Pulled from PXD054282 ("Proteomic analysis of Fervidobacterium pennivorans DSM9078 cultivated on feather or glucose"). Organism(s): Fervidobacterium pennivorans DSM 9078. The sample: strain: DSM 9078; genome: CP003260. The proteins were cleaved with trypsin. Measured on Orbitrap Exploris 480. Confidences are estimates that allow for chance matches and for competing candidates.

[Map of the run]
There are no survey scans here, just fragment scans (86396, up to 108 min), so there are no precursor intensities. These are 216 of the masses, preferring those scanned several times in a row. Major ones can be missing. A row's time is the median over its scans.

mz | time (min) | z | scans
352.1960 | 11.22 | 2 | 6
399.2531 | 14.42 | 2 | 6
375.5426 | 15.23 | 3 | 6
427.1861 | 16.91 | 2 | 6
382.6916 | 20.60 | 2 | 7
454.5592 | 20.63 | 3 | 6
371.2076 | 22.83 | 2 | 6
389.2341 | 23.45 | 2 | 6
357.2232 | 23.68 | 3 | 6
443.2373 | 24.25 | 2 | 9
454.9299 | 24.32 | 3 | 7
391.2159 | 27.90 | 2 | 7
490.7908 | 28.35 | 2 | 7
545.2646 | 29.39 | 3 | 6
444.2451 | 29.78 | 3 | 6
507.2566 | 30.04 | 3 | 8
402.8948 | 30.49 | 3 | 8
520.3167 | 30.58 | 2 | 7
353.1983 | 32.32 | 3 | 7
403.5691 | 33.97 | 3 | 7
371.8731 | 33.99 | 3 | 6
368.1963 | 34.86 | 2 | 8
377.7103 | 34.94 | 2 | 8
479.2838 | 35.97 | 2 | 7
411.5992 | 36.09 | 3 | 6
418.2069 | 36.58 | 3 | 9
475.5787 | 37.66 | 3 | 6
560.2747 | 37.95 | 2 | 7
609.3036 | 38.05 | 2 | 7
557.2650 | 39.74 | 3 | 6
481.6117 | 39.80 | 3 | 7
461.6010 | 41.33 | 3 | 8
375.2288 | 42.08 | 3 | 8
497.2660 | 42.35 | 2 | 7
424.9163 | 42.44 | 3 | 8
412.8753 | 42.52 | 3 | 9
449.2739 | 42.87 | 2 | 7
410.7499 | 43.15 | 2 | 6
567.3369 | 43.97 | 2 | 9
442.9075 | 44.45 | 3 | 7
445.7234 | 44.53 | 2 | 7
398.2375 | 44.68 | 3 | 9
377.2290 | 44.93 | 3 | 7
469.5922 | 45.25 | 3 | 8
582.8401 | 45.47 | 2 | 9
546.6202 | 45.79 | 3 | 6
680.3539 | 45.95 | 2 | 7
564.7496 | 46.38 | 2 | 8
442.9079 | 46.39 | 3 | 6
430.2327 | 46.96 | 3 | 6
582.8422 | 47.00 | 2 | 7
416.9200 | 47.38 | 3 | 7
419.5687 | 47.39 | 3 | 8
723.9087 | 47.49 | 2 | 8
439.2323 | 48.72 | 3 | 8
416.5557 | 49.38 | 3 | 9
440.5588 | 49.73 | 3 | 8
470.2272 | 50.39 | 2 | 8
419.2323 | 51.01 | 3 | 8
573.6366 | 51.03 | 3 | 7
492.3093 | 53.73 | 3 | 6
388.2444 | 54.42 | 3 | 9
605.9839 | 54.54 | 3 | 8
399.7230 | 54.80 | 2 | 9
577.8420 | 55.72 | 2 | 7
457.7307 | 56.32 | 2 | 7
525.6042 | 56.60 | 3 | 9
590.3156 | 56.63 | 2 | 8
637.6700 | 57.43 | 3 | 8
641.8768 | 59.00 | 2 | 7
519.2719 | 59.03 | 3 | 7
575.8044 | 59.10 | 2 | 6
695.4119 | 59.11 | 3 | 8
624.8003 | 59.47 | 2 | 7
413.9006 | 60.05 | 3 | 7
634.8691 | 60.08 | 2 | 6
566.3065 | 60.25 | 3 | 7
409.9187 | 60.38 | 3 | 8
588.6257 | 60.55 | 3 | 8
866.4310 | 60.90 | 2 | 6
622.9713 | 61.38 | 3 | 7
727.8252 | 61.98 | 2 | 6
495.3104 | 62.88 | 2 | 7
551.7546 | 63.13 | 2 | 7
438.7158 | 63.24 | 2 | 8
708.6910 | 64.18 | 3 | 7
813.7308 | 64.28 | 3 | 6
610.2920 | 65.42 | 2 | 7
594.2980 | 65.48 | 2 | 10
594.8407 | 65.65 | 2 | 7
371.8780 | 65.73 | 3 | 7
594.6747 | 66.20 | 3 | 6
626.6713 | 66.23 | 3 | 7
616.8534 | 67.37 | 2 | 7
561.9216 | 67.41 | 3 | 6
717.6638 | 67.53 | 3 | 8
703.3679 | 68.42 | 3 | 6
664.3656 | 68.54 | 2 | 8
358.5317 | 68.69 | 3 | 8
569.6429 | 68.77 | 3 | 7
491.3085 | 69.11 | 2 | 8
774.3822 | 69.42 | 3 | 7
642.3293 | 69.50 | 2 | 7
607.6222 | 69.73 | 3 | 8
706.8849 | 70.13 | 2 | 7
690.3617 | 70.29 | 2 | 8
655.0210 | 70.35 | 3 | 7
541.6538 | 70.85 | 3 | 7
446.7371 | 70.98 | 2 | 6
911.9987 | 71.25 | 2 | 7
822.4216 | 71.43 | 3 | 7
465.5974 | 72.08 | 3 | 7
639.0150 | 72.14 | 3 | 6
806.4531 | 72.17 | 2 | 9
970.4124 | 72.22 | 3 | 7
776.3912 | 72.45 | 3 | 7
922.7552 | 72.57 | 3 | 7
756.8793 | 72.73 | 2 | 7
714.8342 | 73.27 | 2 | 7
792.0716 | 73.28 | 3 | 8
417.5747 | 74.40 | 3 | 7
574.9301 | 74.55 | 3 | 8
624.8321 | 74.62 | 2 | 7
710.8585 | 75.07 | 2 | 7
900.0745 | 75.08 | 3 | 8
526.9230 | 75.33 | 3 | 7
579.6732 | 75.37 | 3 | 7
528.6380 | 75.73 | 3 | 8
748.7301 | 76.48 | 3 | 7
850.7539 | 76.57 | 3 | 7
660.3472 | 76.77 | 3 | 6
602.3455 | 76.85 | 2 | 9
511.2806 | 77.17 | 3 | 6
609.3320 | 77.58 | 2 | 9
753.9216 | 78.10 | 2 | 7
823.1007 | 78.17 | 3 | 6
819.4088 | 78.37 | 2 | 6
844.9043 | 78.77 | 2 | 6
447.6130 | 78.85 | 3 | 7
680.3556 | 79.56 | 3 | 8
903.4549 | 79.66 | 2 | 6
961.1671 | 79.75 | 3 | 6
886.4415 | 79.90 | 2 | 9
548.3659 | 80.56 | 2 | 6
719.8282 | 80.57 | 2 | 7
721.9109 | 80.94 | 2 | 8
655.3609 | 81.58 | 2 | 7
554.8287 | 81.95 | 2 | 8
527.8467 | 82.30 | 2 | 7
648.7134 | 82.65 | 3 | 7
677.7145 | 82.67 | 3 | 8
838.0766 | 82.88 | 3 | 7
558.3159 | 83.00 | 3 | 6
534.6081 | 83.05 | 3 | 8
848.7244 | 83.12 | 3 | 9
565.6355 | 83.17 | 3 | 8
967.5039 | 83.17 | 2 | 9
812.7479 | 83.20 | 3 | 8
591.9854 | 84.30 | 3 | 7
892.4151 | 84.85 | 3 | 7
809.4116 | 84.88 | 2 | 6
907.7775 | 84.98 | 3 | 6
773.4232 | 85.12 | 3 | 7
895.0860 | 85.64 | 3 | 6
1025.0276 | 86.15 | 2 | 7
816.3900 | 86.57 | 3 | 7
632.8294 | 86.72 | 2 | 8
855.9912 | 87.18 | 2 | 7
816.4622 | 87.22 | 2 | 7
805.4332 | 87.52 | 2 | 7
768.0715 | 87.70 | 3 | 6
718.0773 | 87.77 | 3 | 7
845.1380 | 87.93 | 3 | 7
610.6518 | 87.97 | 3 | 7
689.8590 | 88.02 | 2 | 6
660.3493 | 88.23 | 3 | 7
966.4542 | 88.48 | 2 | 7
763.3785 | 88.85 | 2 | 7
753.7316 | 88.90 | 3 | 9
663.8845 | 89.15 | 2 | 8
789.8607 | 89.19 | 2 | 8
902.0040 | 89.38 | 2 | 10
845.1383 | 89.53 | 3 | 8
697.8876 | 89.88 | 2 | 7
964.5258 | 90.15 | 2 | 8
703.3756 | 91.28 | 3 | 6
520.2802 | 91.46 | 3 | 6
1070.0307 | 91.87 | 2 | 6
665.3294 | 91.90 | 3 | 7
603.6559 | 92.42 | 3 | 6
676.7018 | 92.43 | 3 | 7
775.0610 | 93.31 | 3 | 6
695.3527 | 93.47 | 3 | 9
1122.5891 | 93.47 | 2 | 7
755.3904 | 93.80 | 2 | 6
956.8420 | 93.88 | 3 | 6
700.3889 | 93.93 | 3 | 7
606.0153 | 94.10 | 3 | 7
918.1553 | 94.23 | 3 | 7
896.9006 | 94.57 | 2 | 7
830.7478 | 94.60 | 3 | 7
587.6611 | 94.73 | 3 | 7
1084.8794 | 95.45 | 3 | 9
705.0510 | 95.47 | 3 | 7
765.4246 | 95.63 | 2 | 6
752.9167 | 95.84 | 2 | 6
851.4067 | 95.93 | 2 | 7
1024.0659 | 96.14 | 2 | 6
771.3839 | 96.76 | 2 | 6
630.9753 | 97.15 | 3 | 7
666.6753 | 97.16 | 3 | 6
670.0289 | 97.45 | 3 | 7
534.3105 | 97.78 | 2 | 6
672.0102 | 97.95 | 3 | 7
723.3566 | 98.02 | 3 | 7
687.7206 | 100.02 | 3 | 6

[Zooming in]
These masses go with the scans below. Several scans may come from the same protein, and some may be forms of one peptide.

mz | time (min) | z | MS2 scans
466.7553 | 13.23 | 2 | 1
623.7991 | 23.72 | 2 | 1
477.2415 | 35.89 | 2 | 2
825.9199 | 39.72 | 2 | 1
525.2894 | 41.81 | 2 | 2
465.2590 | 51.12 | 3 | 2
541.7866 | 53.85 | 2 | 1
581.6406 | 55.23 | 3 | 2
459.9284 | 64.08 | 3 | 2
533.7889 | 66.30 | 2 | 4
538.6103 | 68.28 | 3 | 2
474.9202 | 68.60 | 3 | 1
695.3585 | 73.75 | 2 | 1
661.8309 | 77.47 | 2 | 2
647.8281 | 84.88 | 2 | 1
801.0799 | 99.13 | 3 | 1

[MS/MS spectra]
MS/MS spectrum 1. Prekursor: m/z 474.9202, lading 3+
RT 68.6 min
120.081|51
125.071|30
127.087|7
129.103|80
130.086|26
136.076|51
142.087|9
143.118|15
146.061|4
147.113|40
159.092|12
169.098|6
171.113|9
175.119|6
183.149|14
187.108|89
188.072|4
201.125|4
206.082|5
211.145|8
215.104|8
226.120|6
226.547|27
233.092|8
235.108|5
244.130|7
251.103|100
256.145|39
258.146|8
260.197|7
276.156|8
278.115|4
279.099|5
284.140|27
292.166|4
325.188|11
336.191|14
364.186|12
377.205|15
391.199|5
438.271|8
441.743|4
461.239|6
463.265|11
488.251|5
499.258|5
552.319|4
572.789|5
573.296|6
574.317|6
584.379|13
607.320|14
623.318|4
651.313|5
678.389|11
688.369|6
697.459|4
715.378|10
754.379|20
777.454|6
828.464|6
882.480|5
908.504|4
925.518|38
First choice: DVPWPLYNYKK
Confidence: high
Protein: Uncharacterized protein (Ferpe_1340, H9UD24)
Fragment ions:
mz,ion
129.10,y1-H2O+
130.09,y1-NH3+
136.08,Y immonium
147.11,y1+
159.09,W immonium
187.11,a2+
215.10,b2+
391.20,int. LYN
438.27,y3+
463.27,y7++
488.25,int. PLYN
552.32,y4+
651.31,int. PLYNY
715.38,y5+
828.46,y6+
908.50,y7-NH3+
925.52,y7+

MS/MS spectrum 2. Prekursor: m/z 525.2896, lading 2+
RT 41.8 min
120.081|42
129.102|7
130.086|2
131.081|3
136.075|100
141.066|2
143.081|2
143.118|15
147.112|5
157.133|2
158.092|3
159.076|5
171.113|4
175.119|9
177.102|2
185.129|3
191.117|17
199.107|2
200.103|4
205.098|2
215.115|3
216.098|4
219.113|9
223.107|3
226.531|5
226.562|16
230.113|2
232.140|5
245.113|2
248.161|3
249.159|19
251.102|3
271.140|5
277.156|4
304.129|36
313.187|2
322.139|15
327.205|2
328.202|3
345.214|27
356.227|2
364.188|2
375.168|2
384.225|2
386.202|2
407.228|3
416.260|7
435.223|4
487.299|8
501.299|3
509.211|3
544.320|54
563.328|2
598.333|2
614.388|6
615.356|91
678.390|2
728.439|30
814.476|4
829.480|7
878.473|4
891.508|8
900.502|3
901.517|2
First choice: ASYIAGAAIGR
Confidence: high
Protein: Uncharacterized protein (Ferpe_1340, H9UD24)
Fragment ions:
mz,ion
131.08,a2+
136.08,Y immonium
141.07,b2-H2O+
143.08,int. AA
143.12,int. IG-CO
157.13,int. IA-CO
158.09,y1-NH3+
159.08,b2+
171.11,int. IG
175.12,y1+
185.13,int. IA
200.10,int. AGA
215.12,y2-NH3+
223.11,int. SY-CO
232.14,y2+
249.16,int. YI-CO
251.10,int. SY
271.14,int. AGAA
277.16,int. YI
304.13,b3-H2O+
313.19,int. IAGA
322.14,b3+
364.19,int. SYI
407.23,a4+
416.26,y4+
435.22,b4+
487.30,y5+
544.32,y6+
598.33,y7-NH3+
615.36,y7+
728.44,y8+
891.51,y9+
Looks chimeric with: FASQLGVPTK, charge 2, m/z 524.30; its peaks: y1+ 147.11, b2+ 219.11, y2+ 248.16, y3+ 345.21, y5+ 501.30, y6+ 614.39, y8+ 829.48

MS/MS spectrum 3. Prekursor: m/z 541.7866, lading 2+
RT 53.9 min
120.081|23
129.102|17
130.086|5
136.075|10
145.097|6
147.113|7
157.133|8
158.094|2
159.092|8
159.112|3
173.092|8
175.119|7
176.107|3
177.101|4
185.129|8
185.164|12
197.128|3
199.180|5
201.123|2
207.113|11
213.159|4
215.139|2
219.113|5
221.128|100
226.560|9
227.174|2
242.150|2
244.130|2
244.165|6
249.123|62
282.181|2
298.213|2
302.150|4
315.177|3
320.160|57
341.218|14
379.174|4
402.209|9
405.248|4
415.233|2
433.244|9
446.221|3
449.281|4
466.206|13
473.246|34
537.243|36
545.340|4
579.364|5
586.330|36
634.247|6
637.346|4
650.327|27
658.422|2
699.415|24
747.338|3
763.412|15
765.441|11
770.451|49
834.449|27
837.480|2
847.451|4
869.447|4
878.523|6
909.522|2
First choice: TFALIASGM[+15.9949]R
Confidence: high
Protein: Uncharacterized protein (Ferpe_1340, H9UD24)
Fragment ions:
mz,ion
120.08,F immonium
157.13,int. AL-CO
158.09,y1-NH3+
175.12,y1+
185.13,int. AL
199.18,int. LI-CO
219.11,int. FA
221.13,a2+
227.17,int. LI
249.12,b2+
298.21,int. ALI
302.15,b3-H2O+
315.18,y3-CH4SO+
320.16,b3+
379.17,y3+
402.21,y4-CH4SO+
405.25,a4+
415.23,b4-H2O+
433.24,b4+
466.21,y4+
473.25,y5-CH4SO+
537.24,y5+
586.33,y6-CH4SO+
650.33,y6+
699.42,y7-CH4SO+
763.41,y7+
770.45,y8-CH4SO+
834.45,y8+

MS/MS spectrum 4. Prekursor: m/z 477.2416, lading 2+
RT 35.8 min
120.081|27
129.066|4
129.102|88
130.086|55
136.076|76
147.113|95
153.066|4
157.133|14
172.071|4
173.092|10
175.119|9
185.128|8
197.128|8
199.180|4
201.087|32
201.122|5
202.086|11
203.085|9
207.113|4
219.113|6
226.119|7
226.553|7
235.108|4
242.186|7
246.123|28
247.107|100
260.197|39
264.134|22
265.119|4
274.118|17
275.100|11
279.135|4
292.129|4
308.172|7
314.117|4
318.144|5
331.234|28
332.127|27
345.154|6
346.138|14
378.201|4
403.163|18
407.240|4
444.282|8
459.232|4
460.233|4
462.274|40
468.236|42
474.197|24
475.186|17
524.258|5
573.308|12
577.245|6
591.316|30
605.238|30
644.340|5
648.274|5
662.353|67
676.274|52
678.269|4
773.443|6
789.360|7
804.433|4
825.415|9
First choice: QYAEMALK
Confidence: high
Protein: Uncharacterized protein (Ferpe_1340, H9UD24)
Fragment ions:
mz,ion
129.10,y1-H2O+
130.09,y1-NH3+
136.08,Y immonium
147.11,y1+
157.13,int. AL-CO
173.09,int. AE-CO
185.13,int. AL
201.09,int. AE
203.09,int. MA
207.11,int. YA-CO
235.11,int. YA
242.19,y2-H2O+
260.20,y2+
264.13,a2+
274.12,b2-H2O+
275.10,b2-NH3+
292.13,b2+
314.12,int. AEM-H2O
331.23,y3+
332.13,int. AEM
345.15,b3-H2O+
346.14,b3-NH3+
403.16,int. AEMA
462.27,y4+
468.24,p-H2O++
474.20,b4-H2O+
475.19,b4-NH3+
573.31,y5-H2O+
591.32,y5+
605.24,b5-H2O+
644.34,y6-H2O+
662.35,y6+
676.27,b6-H2O+
789.36,b7-H2O+
825.42,y7+

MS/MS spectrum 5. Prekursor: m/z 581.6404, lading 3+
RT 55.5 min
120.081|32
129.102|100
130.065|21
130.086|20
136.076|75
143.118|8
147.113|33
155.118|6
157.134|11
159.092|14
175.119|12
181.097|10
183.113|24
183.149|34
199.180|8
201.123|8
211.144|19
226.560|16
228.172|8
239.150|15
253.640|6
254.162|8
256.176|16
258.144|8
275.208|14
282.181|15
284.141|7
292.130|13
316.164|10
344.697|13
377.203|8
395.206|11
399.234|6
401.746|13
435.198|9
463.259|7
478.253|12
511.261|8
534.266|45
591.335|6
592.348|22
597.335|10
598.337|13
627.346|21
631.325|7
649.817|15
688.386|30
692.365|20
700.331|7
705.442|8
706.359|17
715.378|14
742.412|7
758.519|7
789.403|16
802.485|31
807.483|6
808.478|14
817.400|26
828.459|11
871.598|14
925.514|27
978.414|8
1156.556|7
First choice: YRDVPWPLYNYKK via the M+1 peak
Confidence: high
Protein: Uncharacterized protein (Ferpe_1340, H9UD24)
Fragment ions:
mz,ion
129.10,y1-H2O+
130.09,y1-NH3+
136.08,Y immonium
147.11,y1+
159.09,W immonium
275.21,y2+
316.16,b5++
435.20,b3+
463.26,y7++
534.27,b4+
631.33,b5+
715.38,y5+
789.40,b12-H2O++
817.40,b6+
828.46,y6+
925.51,y7+

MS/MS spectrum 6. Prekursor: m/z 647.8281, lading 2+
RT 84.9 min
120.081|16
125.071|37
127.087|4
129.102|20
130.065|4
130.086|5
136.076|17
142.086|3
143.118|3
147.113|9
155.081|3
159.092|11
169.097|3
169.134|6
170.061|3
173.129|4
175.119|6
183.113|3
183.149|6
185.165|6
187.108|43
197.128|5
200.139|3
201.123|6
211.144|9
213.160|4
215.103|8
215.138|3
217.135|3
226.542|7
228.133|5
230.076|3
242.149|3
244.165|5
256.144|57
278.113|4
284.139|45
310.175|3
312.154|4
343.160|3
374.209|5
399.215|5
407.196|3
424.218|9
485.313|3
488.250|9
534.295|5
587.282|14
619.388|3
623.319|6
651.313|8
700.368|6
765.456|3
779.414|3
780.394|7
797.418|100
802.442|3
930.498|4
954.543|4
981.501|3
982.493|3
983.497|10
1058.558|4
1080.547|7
Against scan 1, the neutral mass is about 128.10 Da lighter. Shared peaks include that scan's b2+ and y1+. Shifted by that mass: scan 1's y3+ to 310.18 (y2+ here), y4+ to 424.22 (y3+ here), y5+ to 587.28 (y4+ here), y6+ to 700.37 (y5+ here), y7+ to 797.42 (y6+ here).
First choice: DVPWPLYNYK
Confidence: high
Protein: Uncharacterized protein (Ferpe_1340, H9UD24)
Fragment ions:
mz,ion
129.10,y1-H2O+
130.09,y1-NH3+
136.08,Y immonium
147.11,y1+
159.09,W immonium
169.13,int. VP-CO
183.15,int. PL-CO
187.11,a2+
197.13,int. VP
211.14,int. PL
215.10,b2+
256.14,int. PW-CO
278.11,int. YN
284.14,int. PW
310.18,y2+
312.15,b3+
374.21,int. PLY
399.22,y6++
407.20,y3-NH3+
424.22,y3+
488.25,int. PLYN
587.28,y4+
651.31,int. PLYNY
700.37,y5+
780.39,y6-NH3+
797.42,y6+
983.50,y7+
1080.55,y8+
Looks chimeric with: LNDLEDALQQAKEDLAR, charge 3, m/z 648.00; its peaks: y1+ 175.12, b2+ 228.13, b3+ 343.16, y7+ 802.44, y8+ 930.50, y9+ 1058.56

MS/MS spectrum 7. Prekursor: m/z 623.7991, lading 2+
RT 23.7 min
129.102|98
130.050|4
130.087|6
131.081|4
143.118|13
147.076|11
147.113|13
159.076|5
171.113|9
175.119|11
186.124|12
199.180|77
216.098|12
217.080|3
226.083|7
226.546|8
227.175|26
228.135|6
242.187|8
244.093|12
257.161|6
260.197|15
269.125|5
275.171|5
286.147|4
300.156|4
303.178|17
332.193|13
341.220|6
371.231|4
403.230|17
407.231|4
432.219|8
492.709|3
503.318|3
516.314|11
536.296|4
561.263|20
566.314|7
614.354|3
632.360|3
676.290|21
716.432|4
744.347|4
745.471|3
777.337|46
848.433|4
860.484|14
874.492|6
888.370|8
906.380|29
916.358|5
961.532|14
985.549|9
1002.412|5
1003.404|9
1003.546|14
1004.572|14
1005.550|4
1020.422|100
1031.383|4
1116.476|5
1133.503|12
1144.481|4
First choice: LLNETDEEQR
Confidence: high
Protein: Uncharacterized protein (Ferpe_1340, H9UD24)
Fragment ions:
mz,ion
175.12,y1+
199.18,a2+
216.10,int. NE-CO
217.08,int. TD
226.08,int. NE-H2O
227.18,b2+
228.14,int. LN
244.09,int. NE
303.18,y2+
341.22,b3+
432.22,y3+
561.26,y4+
676.29,y5+
777.34,y6+
888.37,y7-H2O+
906.38,y7+
1002.41,y8-H2O+
1003.40,y8-NH3+
1020.42,y8+
1116.48,y9-NH3+
1133.50,y9+

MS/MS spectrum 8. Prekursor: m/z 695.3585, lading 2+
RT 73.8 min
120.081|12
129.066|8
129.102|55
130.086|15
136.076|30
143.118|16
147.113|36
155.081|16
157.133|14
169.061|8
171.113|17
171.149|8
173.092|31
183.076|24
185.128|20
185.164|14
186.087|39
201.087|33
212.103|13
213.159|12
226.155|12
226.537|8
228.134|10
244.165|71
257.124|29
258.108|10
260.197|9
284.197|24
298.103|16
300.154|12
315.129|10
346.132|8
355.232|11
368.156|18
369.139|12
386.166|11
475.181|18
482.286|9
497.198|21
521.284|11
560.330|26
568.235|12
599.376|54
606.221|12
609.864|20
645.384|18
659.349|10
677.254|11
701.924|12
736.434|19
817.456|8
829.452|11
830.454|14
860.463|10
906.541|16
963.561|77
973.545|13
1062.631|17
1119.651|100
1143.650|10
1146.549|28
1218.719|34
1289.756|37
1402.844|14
First choice: [-17.0265]-QYAEMALKLDPK
Confidence: fairly high
Protein: Uncharacterized protein (Ferpe_1340, H9UD24)
Fragment ions:
mz,ion
129.10,y1-H2O+
130.09,y1-NH3+
136.08,Y immonium
147.11,y1+
226.16,y2-H2O+
244.17,y2+
475.18,b4+
606.22,b5+
677.25,b6+
1146.55,b10+

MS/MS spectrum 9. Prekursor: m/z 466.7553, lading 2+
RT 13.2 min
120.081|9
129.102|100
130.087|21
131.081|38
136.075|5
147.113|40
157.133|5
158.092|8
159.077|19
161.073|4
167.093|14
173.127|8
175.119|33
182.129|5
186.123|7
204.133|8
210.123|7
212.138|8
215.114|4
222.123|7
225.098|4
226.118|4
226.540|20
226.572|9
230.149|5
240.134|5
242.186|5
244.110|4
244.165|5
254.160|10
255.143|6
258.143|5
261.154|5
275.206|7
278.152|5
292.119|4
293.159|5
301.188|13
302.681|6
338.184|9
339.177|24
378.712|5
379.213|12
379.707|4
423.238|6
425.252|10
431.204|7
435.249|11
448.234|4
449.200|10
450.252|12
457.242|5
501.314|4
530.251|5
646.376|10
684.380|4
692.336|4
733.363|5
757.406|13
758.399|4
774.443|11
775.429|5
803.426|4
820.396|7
First choice: SAQEELKK
Confidence: high
Protein: Uncharacterized protein (Ferpe_1340, H9UD24)
Fragment ions:
mz,ion
129.10,y1-H2O+
130.09,y1-NH3+
131.08,a2+
147.11,y1+
159.08,b2+
275.21,y2+
378.71,y6-H2O++
379.21,y6-NH3++
423.24,y7++
646.38,y5+
757.41,y6-NH3+
774.44,y6+

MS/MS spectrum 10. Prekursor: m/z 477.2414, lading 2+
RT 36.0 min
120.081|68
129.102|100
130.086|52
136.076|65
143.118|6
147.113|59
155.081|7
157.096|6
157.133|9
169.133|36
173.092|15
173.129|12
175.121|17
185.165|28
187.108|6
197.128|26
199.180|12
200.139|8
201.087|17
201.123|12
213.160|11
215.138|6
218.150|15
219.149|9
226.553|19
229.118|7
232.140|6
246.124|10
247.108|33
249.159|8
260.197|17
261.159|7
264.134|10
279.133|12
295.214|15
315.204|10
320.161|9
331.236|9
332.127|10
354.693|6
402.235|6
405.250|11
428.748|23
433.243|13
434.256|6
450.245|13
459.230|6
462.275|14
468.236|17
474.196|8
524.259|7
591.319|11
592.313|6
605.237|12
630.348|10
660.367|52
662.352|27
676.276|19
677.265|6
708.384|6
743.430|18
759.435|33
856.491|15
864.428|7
Same precursor as scan 4 and at about the same time. Shared peaks include scan 4's y1+, y2+, y3+, y4+, y5+ and y6+.
First choice: QYAEMALK
Confidence: high
Protein: Uncharacterized protein (Ferpe_1340, H9UD24)
Fragment ions:
mz,ion
129.10,y1-H2O+
130.09,y1-NH3+
136.08,Y immonium
147.11,y1+
260.20,y2+
264.13,a2+
331.24,y3+
332.13,int. AEM
462.28,y4+
468.24,p-H2O++
474.20,b4-H2O+
591.32,y5+
605.24,b5-H2O+
662.35,y6+
676.28,b6-H2O+
677.27,b6-NH3+

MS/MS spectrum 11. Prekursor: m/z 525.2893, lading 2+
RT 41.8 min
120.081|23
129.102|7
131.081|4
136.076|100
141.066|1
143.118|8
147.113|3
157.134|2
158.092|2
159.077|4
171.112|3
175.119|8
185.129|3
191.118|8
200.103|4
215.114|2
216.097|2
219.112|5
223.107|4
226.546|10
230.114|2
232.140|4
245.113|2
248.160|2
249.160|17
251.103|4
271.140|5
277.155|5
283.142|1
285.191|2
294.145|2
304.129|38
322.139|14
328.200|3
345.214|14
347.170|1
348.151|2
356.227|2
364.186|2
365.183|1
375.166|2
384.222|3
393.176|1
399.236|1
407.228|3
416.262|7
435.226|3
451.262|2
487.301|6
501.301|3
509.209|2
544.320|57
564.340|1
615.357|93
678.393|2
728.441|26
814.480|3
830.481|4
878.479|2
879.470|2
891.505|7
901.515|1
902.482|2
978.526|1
The same precursor as scan 2 and at about the same time. Recurring here: that scan's y1+, y2+, y4+, y5+, y6+, y7+, y8+ and y9+.
First choice: ASYIAGAAIGR
Confidence: high
Protein: Uncharacterized protein (Ferpe_1340, H9UD24)
Fragment ions:
mz,ion
131.08,a2+
136.08,Y immonium
141.07,b2-H2O+
143.12,int. IG-CO
157.13,int. IA-CO
158.09,y1-NH3+
159.08,b2+
171.11,int. IG
175.12,y1+
185.13,int. IA
200.10,int. AGA
215.11,y2-NH3+
223.11,int. SY-CO
232.14,y2+
249.16,int. YI-CO
251.10,int. SY
271.14,int. AGAA
277.16,int. YI
294.15,a3+
304.13,b3-H2O+
322.14,b3+
328.20,y3-NH3+
364.19,int. SYI
399.24,y4-NH3+
407.23,a4+
416.26,y4+
435.23,b4+
487.30,y5+
544.32,y6+
615.36,y7+
728.44,y8+
891.51,y9+

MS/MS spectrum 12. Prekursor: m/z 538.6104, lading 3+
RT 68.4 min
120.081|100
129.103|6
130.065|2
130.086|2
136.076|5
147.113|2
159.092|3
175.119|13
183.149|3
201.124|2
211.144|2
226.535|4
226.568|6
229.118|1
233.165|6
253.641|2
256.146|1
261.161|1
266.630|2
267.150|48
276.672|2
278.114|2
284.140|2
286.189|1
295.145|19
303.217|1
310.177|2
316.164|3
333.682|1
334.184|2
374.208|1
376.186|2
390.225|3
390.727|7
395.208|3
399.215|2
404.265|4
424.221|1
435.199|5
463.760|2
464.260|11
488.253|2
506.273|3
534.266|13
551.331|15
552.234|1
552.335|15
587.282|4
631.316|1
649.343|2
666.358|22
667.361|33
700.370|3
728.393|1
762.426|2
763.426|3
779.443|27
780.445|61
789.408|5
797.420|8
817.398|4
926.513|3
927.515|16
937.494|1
Relative to scan 6, the neutral mass is about 319.17 Da heavier. Recurring here: scan 6's y1+, y2+, y3+, y4+, y5+, y6+ and y6++. Shifted by that mass: scan 6's b2+ to 534.27 (b4+ here), b3+ to 631.32 (b5+ here).
First choice: YRDVPWPLYNYK
Confidence: fairly high
Protein: Uncharacterized protein (Ferpe_1340, H9UD24)
Fragment ions:
mz,ion
129.10,y1-H2O+
130.09,y1-NH3+
136.08,Y immonium
147.11,y1+
159.09,W immonium
310.18,y2+
316.16,b5++
399.22,y6++
424.22,y3+
435.20,b3+
506.27,a4+
534.27,b4+
587.28,y4+
631.32,b5+
700.37,y5+
789.41,a6+
797.42,y6+
817.40,b6+

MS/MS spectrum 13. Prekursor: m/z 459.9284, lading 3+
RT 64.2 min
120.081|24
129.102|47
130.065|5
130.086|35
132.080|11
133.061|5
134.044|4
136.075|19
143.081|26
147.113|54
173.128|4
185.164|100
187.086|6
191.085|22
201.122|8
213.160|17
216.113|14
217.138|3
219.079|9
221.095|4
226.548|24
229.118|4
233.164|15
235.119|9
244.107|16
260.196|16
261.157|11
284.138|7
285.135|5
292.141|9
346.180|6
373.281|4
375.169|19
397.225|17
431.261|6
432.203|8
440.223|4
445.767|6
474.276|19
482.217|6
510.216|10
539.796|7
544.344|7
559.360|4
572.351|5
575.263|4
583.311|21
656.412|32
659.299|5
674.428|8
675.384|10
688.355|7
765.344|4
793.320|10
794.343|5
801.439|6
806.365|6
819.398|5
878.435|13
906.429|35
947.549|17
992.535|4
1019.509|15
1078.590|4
First choice: VISMGPHPWLIK
Confidence: high
Protein: Uncharacterized protein (Ferpe_1340, H9UD24)
Fragment ions:
mz,ion
129.10,y1-H2O+
130.09,y1-NH3+
147.11,y1+
185.16,a2+
213.16,b2+
260.20,y2+
292.14,int. GPH
373.28,y3+
397.23,int. PWL
445.77,y7++
474.28,y8++
539.80,y9++
559.36,y4+
583.31,y10++
656.41,y5+
947.55,y8+
1078.59,y9+

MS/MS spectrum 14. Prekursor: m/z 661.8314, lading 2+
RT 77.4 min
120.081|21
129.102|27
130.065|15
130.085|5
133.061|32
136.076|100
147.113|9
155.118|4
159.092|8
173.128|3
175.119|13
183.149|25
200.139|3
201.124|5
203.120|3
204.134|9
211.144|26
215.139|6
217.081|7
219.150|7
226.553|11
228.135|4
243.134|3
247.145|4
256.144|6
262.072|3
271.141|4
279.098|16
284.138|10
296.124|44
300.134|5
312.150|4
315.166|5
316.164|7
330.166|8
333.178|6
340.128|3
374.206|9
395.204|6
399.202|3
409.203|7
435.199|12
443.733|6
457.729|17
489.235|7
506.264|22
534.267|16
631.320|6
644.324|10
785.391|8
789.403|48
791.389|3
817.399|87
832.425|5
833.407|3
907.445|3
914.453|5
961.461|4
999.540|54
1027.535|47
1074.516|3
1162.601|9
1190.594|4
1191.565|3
Relative to scan 12, the neutral mass is about 291.16 Da lighter. Shared peaks include that scan's b3+, b4+, b5+, b5++ and b6+. Moved by the same mass: scan 12's y3+ to 133.06 (y1+ here), y4+ to 296.12 (y2+ here), y6+ to 506.26 (y4+ here).
First choice: YRDVPWPLYN
Confidence: high
Protein: Uncharacterized protein (Ferpe_1340, H9UD24)
Fragment ions:
mz,ion
133.06,y1+
136.08,Y immonium
159.09,W immonium
183.15,int. PL-CO
211.14,int. PL
256.14,int. PW-CO
279.10,y2-NH3+
284.14,int. PW
296.12,y2+
316.16,b5++
374.21,int. PLY
435.20,b3+
457.73,b7++
489.24,y4-NH3+
506.26,y4+
534.27,b4+
631.32,b5+
789.40,a6+
817.40,b6+
914.45,b7+
999.54,a8+
1027.54,b8+
1162.60,a9+
1190.59,b9+

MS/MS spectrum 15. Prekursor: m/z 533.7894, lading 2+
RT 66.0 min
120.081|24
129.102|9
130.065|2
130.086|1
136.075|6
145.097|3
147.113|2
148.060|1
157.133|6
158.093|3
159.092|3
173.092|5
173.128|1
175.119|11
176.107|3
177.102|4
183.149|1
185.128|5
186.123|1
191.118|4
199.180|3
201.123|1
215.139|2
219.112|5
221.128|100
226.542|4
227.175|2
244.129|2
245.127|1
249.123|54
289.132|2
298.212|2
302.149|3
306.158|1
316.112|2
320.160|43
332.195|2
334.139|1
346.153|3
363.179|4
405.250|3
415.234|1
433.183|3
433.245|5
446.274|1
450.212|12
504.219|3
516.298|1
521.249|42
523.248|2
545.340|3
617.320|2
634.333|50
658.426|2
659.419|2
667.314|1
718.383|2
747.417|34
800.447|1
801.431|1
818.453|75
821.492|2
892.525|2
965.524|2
Relative to scan 3, this peptide measures about 15.99 Da lighter. Shared peaks include scan 3's b2+, b3+, b4+ and y1+. Moved by the same mass: that scan's y3+ to 363.18, y4+ to 450.21, y5+ to 521.25, y6+ to 634.33, y7+ to 747.42.
First choice: TFALIASGMR
Confidence: high
Protein: Uncharacterized protein (Ferpe_1340, H9UD24)
Fragment ions:
mz,ion
120.08,F immonium
157.13,int. AL-CO
158.09,y1-NH3+
175.12,y1+
185.13,int. AL
191.12,int. FA-CO
199.18,int. LI-CO
219.11,int. FA
221.13,a2+
227.18,int. LI
249.12,b2+
289.13,y2-NH3+
298.21,int. ALI
302.15,b3-H2O+
306.16,y2+
320.16,b3+
332.20,int. FAL
346.15,y3-NH3+
363.18,y3+
405.25,a4+
415.23,b4-H2O+
433.18,y4-NH3+
433.25,b4+
450.21,y4+
504.22,y5-NH3+
521.25,y5+
634.33,y6+
747.42,y7+
800.45,y8-H2O+
801.43,y8-NH3+
818.45,y8+
965.52,y9+

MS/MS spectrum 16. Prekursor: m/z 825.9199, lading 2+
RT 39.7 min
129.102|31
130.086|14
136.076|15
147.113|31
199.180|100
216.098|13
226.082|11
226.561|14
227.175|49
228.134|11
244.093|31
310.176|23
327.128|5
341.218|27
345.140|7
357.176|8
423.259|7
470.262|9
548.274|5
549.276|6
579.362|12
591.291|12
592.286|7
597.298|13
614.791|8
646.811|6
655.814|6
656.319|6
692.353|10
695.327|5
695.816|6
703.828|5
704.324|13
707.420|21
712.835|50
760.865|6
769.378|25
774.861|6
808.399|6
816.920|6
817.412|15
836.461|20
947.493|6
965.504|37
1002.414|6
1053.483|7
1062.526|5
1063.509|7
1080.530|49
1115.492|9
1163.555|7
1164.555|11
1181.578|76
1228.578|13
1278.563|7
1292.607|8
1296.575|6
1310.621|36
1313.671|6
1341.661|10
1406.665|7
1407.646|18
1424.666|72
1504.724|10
Compared with scan 7, the neutral mass is about 404.24 Da heavier. The peaks in common include that scan's b2+ and b3+. Shifted by that mass: that scan's y1+ to 579.36 (y4+ here), y2+ to 707.42 (y5+ here), y3+ to 836.46 (y6+ here), y4+ to 965.50 (y7+ here), y5+ to 1080.53 (y8+ here).
First choice: LLNETDEEQRLYK
Confidence: high
Protein: Uncharacterized protein (Ferpe_1340, H9UD24)
Fragment ions:
mz,ion
129.10,y1-H2O+
130.09,y1-NH3+
136.08,Y immonium
147.11,y1+
199.18,a2+
216.10,int. NE-CO
226.08,int. NE-H2O
227.18,b2+
228.13,int. LN
244.09,int. NE
310.18,y2+
327.13,int. NET-H2O
341.22,b3+
345.14,int. NET
357.18,int. LNE
423.26,y3+
470.26,b4+
579.36,y4+
591.29,y9++
614.79,b10++
646.81,y10-H2O++
655.81,y10++
656.32,y10++ M+1
703.83,y11-H2O++
704.32,y11-NH3++
707.42,y5+
712.84,y11++
760.87,y12-NH3++
769.38,y12++
816.92,p-H2O++
817.41,p-NH3++
836.46,y6+
947.49,y7-H2O+
965.50,y7+
1062.53,y8-H2O+
1063.51,y8-NH3+
1080.53,y8+
1164.56,y9-NH3+
1181.58,y9+
1228.58,b10+
1292.61,y10-H2O+
1310.62,y10+
1313.67,a11+
1341.66,b11+
1406.67,y11-H2O+
1407.65,y11-NH3+
1424.67,y11+
1504.72,b12+

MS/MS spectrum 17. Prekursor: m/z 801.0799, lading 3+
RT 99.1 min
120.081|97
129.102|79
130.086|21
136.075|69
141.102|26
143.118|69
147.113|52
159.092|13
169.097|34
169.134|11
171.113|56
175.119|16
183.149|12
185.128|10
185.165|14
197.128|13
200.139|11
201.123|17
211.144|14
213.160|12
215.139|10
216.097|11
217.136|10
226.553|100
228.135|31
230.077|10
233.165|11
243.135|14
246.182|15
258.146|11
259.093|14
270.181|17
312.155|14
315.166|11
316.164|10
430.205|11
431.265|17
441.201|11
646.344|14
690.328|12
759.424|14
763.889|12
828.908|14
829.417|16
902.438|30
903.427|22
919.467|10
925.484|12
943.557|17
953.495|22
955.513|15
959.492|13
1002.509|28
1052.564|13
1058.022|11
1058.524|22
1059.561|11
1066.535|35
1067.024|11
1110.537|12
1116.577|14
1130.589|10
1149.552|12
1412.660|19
First choice: GIVQSLFMLGDFDRYIDNAVK
Confidence: fairly high
Protein: Uncharacterized protein (Ferpe_1340, H9UD24)
Fragment ions:
mz,ion
120.08,F immonium
129.10,y1-H2O+
130.09,y1-NH3+
136.08,Y immonium
143.12,a2+
147.11,y1+
171.11,b2+
185.17,int. IV-CO
200.14,int. VQ-CO
201.12,int. SL
213.16,int. IV
216.10,int. QS
228.14,int. VQ
230.08,int. DN
246.18,y2+
270.18,b3+
315.17,int. VQS
431.27,y4+
828.91,y14++
829.42,y14++ M+1
902.44,y15++
919.47,b16-H2O++
1002.51,y17++
1058.02,y18-NH3++
1058.52,y18-NH3++ M+1
1066.54,y18++
1412.66,y12+

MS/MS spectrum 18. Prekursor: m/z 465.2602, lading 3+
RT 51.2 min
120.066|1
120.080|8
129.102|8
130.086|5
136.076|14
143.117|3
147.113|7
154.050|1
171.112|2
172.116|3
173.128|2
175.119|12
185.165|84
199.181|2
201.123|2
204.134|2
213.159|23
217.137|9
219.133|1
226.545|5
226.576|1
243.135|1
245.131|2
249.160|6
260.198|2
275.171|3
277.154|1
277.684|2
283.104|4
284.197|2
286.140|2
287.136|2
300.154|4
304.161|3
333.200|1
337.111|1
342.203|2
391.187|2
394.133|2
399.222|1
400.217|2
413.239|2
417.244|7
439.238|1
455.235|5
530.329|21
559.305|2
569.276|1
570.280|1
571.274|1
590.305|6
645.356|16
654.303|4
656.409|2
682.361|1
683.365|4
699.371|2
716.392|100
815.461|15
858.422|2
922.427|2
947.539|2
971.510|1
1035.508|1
Against scan 13, the neutral mass is about 16.00 Da heavier. Shared peaks include that scan's b2+, y1+, y2+, y5+ and y8+.
First choice: VISM[+15.9949]GPHPWLIK
Confidence: fairly high
Protein: Uncharacterized protein (Ferpe_1340, H9UD24)
Fragment ions:
mz,ion
129.10,y1-H2O+
130.09,y1-NH3+
147.11,y1+
185.17,a2+
213.16,b2+
260.20,y2+
656.41,y5+
947.54,y8+
Looks chimeric with: LVADIIER, charge 2, m/z 464.78; its peaks: y1+ 175.12, b3+ 284.20, y2+ 304.16, b4+ 399.22, y3+ 417.24, y4+ 530.33, y5+ 645.36, y6+ 716.39, y7+ 815.46

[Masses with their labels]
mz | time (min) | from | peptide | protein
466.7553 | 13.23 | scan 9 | SAQEELKK | Uncharacterized protein (H9UD24)
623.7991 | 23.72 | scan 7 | LLNETDEEQR | Uncharacterized protein (H9UD24)
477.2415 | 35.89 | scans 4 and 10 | QYAEMALK | Uncharacterized protein (H9UD24)
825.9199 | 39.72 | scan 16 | LLNETDEEQRLYK | Uncharacterized protein (H9UD24)
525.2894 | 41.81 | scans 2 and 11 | ASYIAGAAIGR | Uncharacterized protein (H9UD24)
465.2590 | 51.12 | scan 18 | VISM[+15.9949]GPHPWLIK | Uncharacterized protein (H9UD24)
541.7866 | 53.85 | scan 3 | TFALIASGM[+15.9949]R | Uncharacterized protein (H9UD24)
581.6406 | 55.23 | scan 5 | YRDVPWPLYNYKK via the M+1 peak | Uncharacterized protein (H9UD24)
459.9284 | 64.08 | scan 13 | VISMGPHPWLIK | Uncharacterized protein (H9UD24)
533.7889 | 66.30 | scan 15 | TFALIASGMR | Uncharacterized protein (H9UD24)
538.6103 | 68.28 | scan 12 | YRDVPWPLYNYK | Uncharacterized protein (H9UD24)
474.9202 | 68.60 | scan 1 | DVPWPLYNYKK | Uncharacterized protein (H9UD24)
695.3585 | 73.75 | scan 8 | [-17.0265]-QYAEMALKLDPK | Uncharacterized protein (H9UD24)
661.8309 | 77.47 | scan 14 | YRDVPWPLYN | Uncharacterized protein (H9UD24)
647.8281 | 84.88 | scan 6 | DVPWPLYNYK | Uncharacterized protein (H9UD24)
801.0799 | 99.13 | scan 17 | GIVQSLFMLGDFDRYIDNAVK | Uncharacterized protein (H9UD24)

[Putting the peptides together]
- Scans 1, 2, 3, 4, 5, 6, 7, 8, 9, 10, 11, 12, 13, 14, 15, 16, 17 and 18: 14 peptides of Uncharacterized protein (Ferpe_1340, H9UD24). These scans cover residues 95-106, 110-120, 126-182, 224-235 and 243-250 of its 252 residues.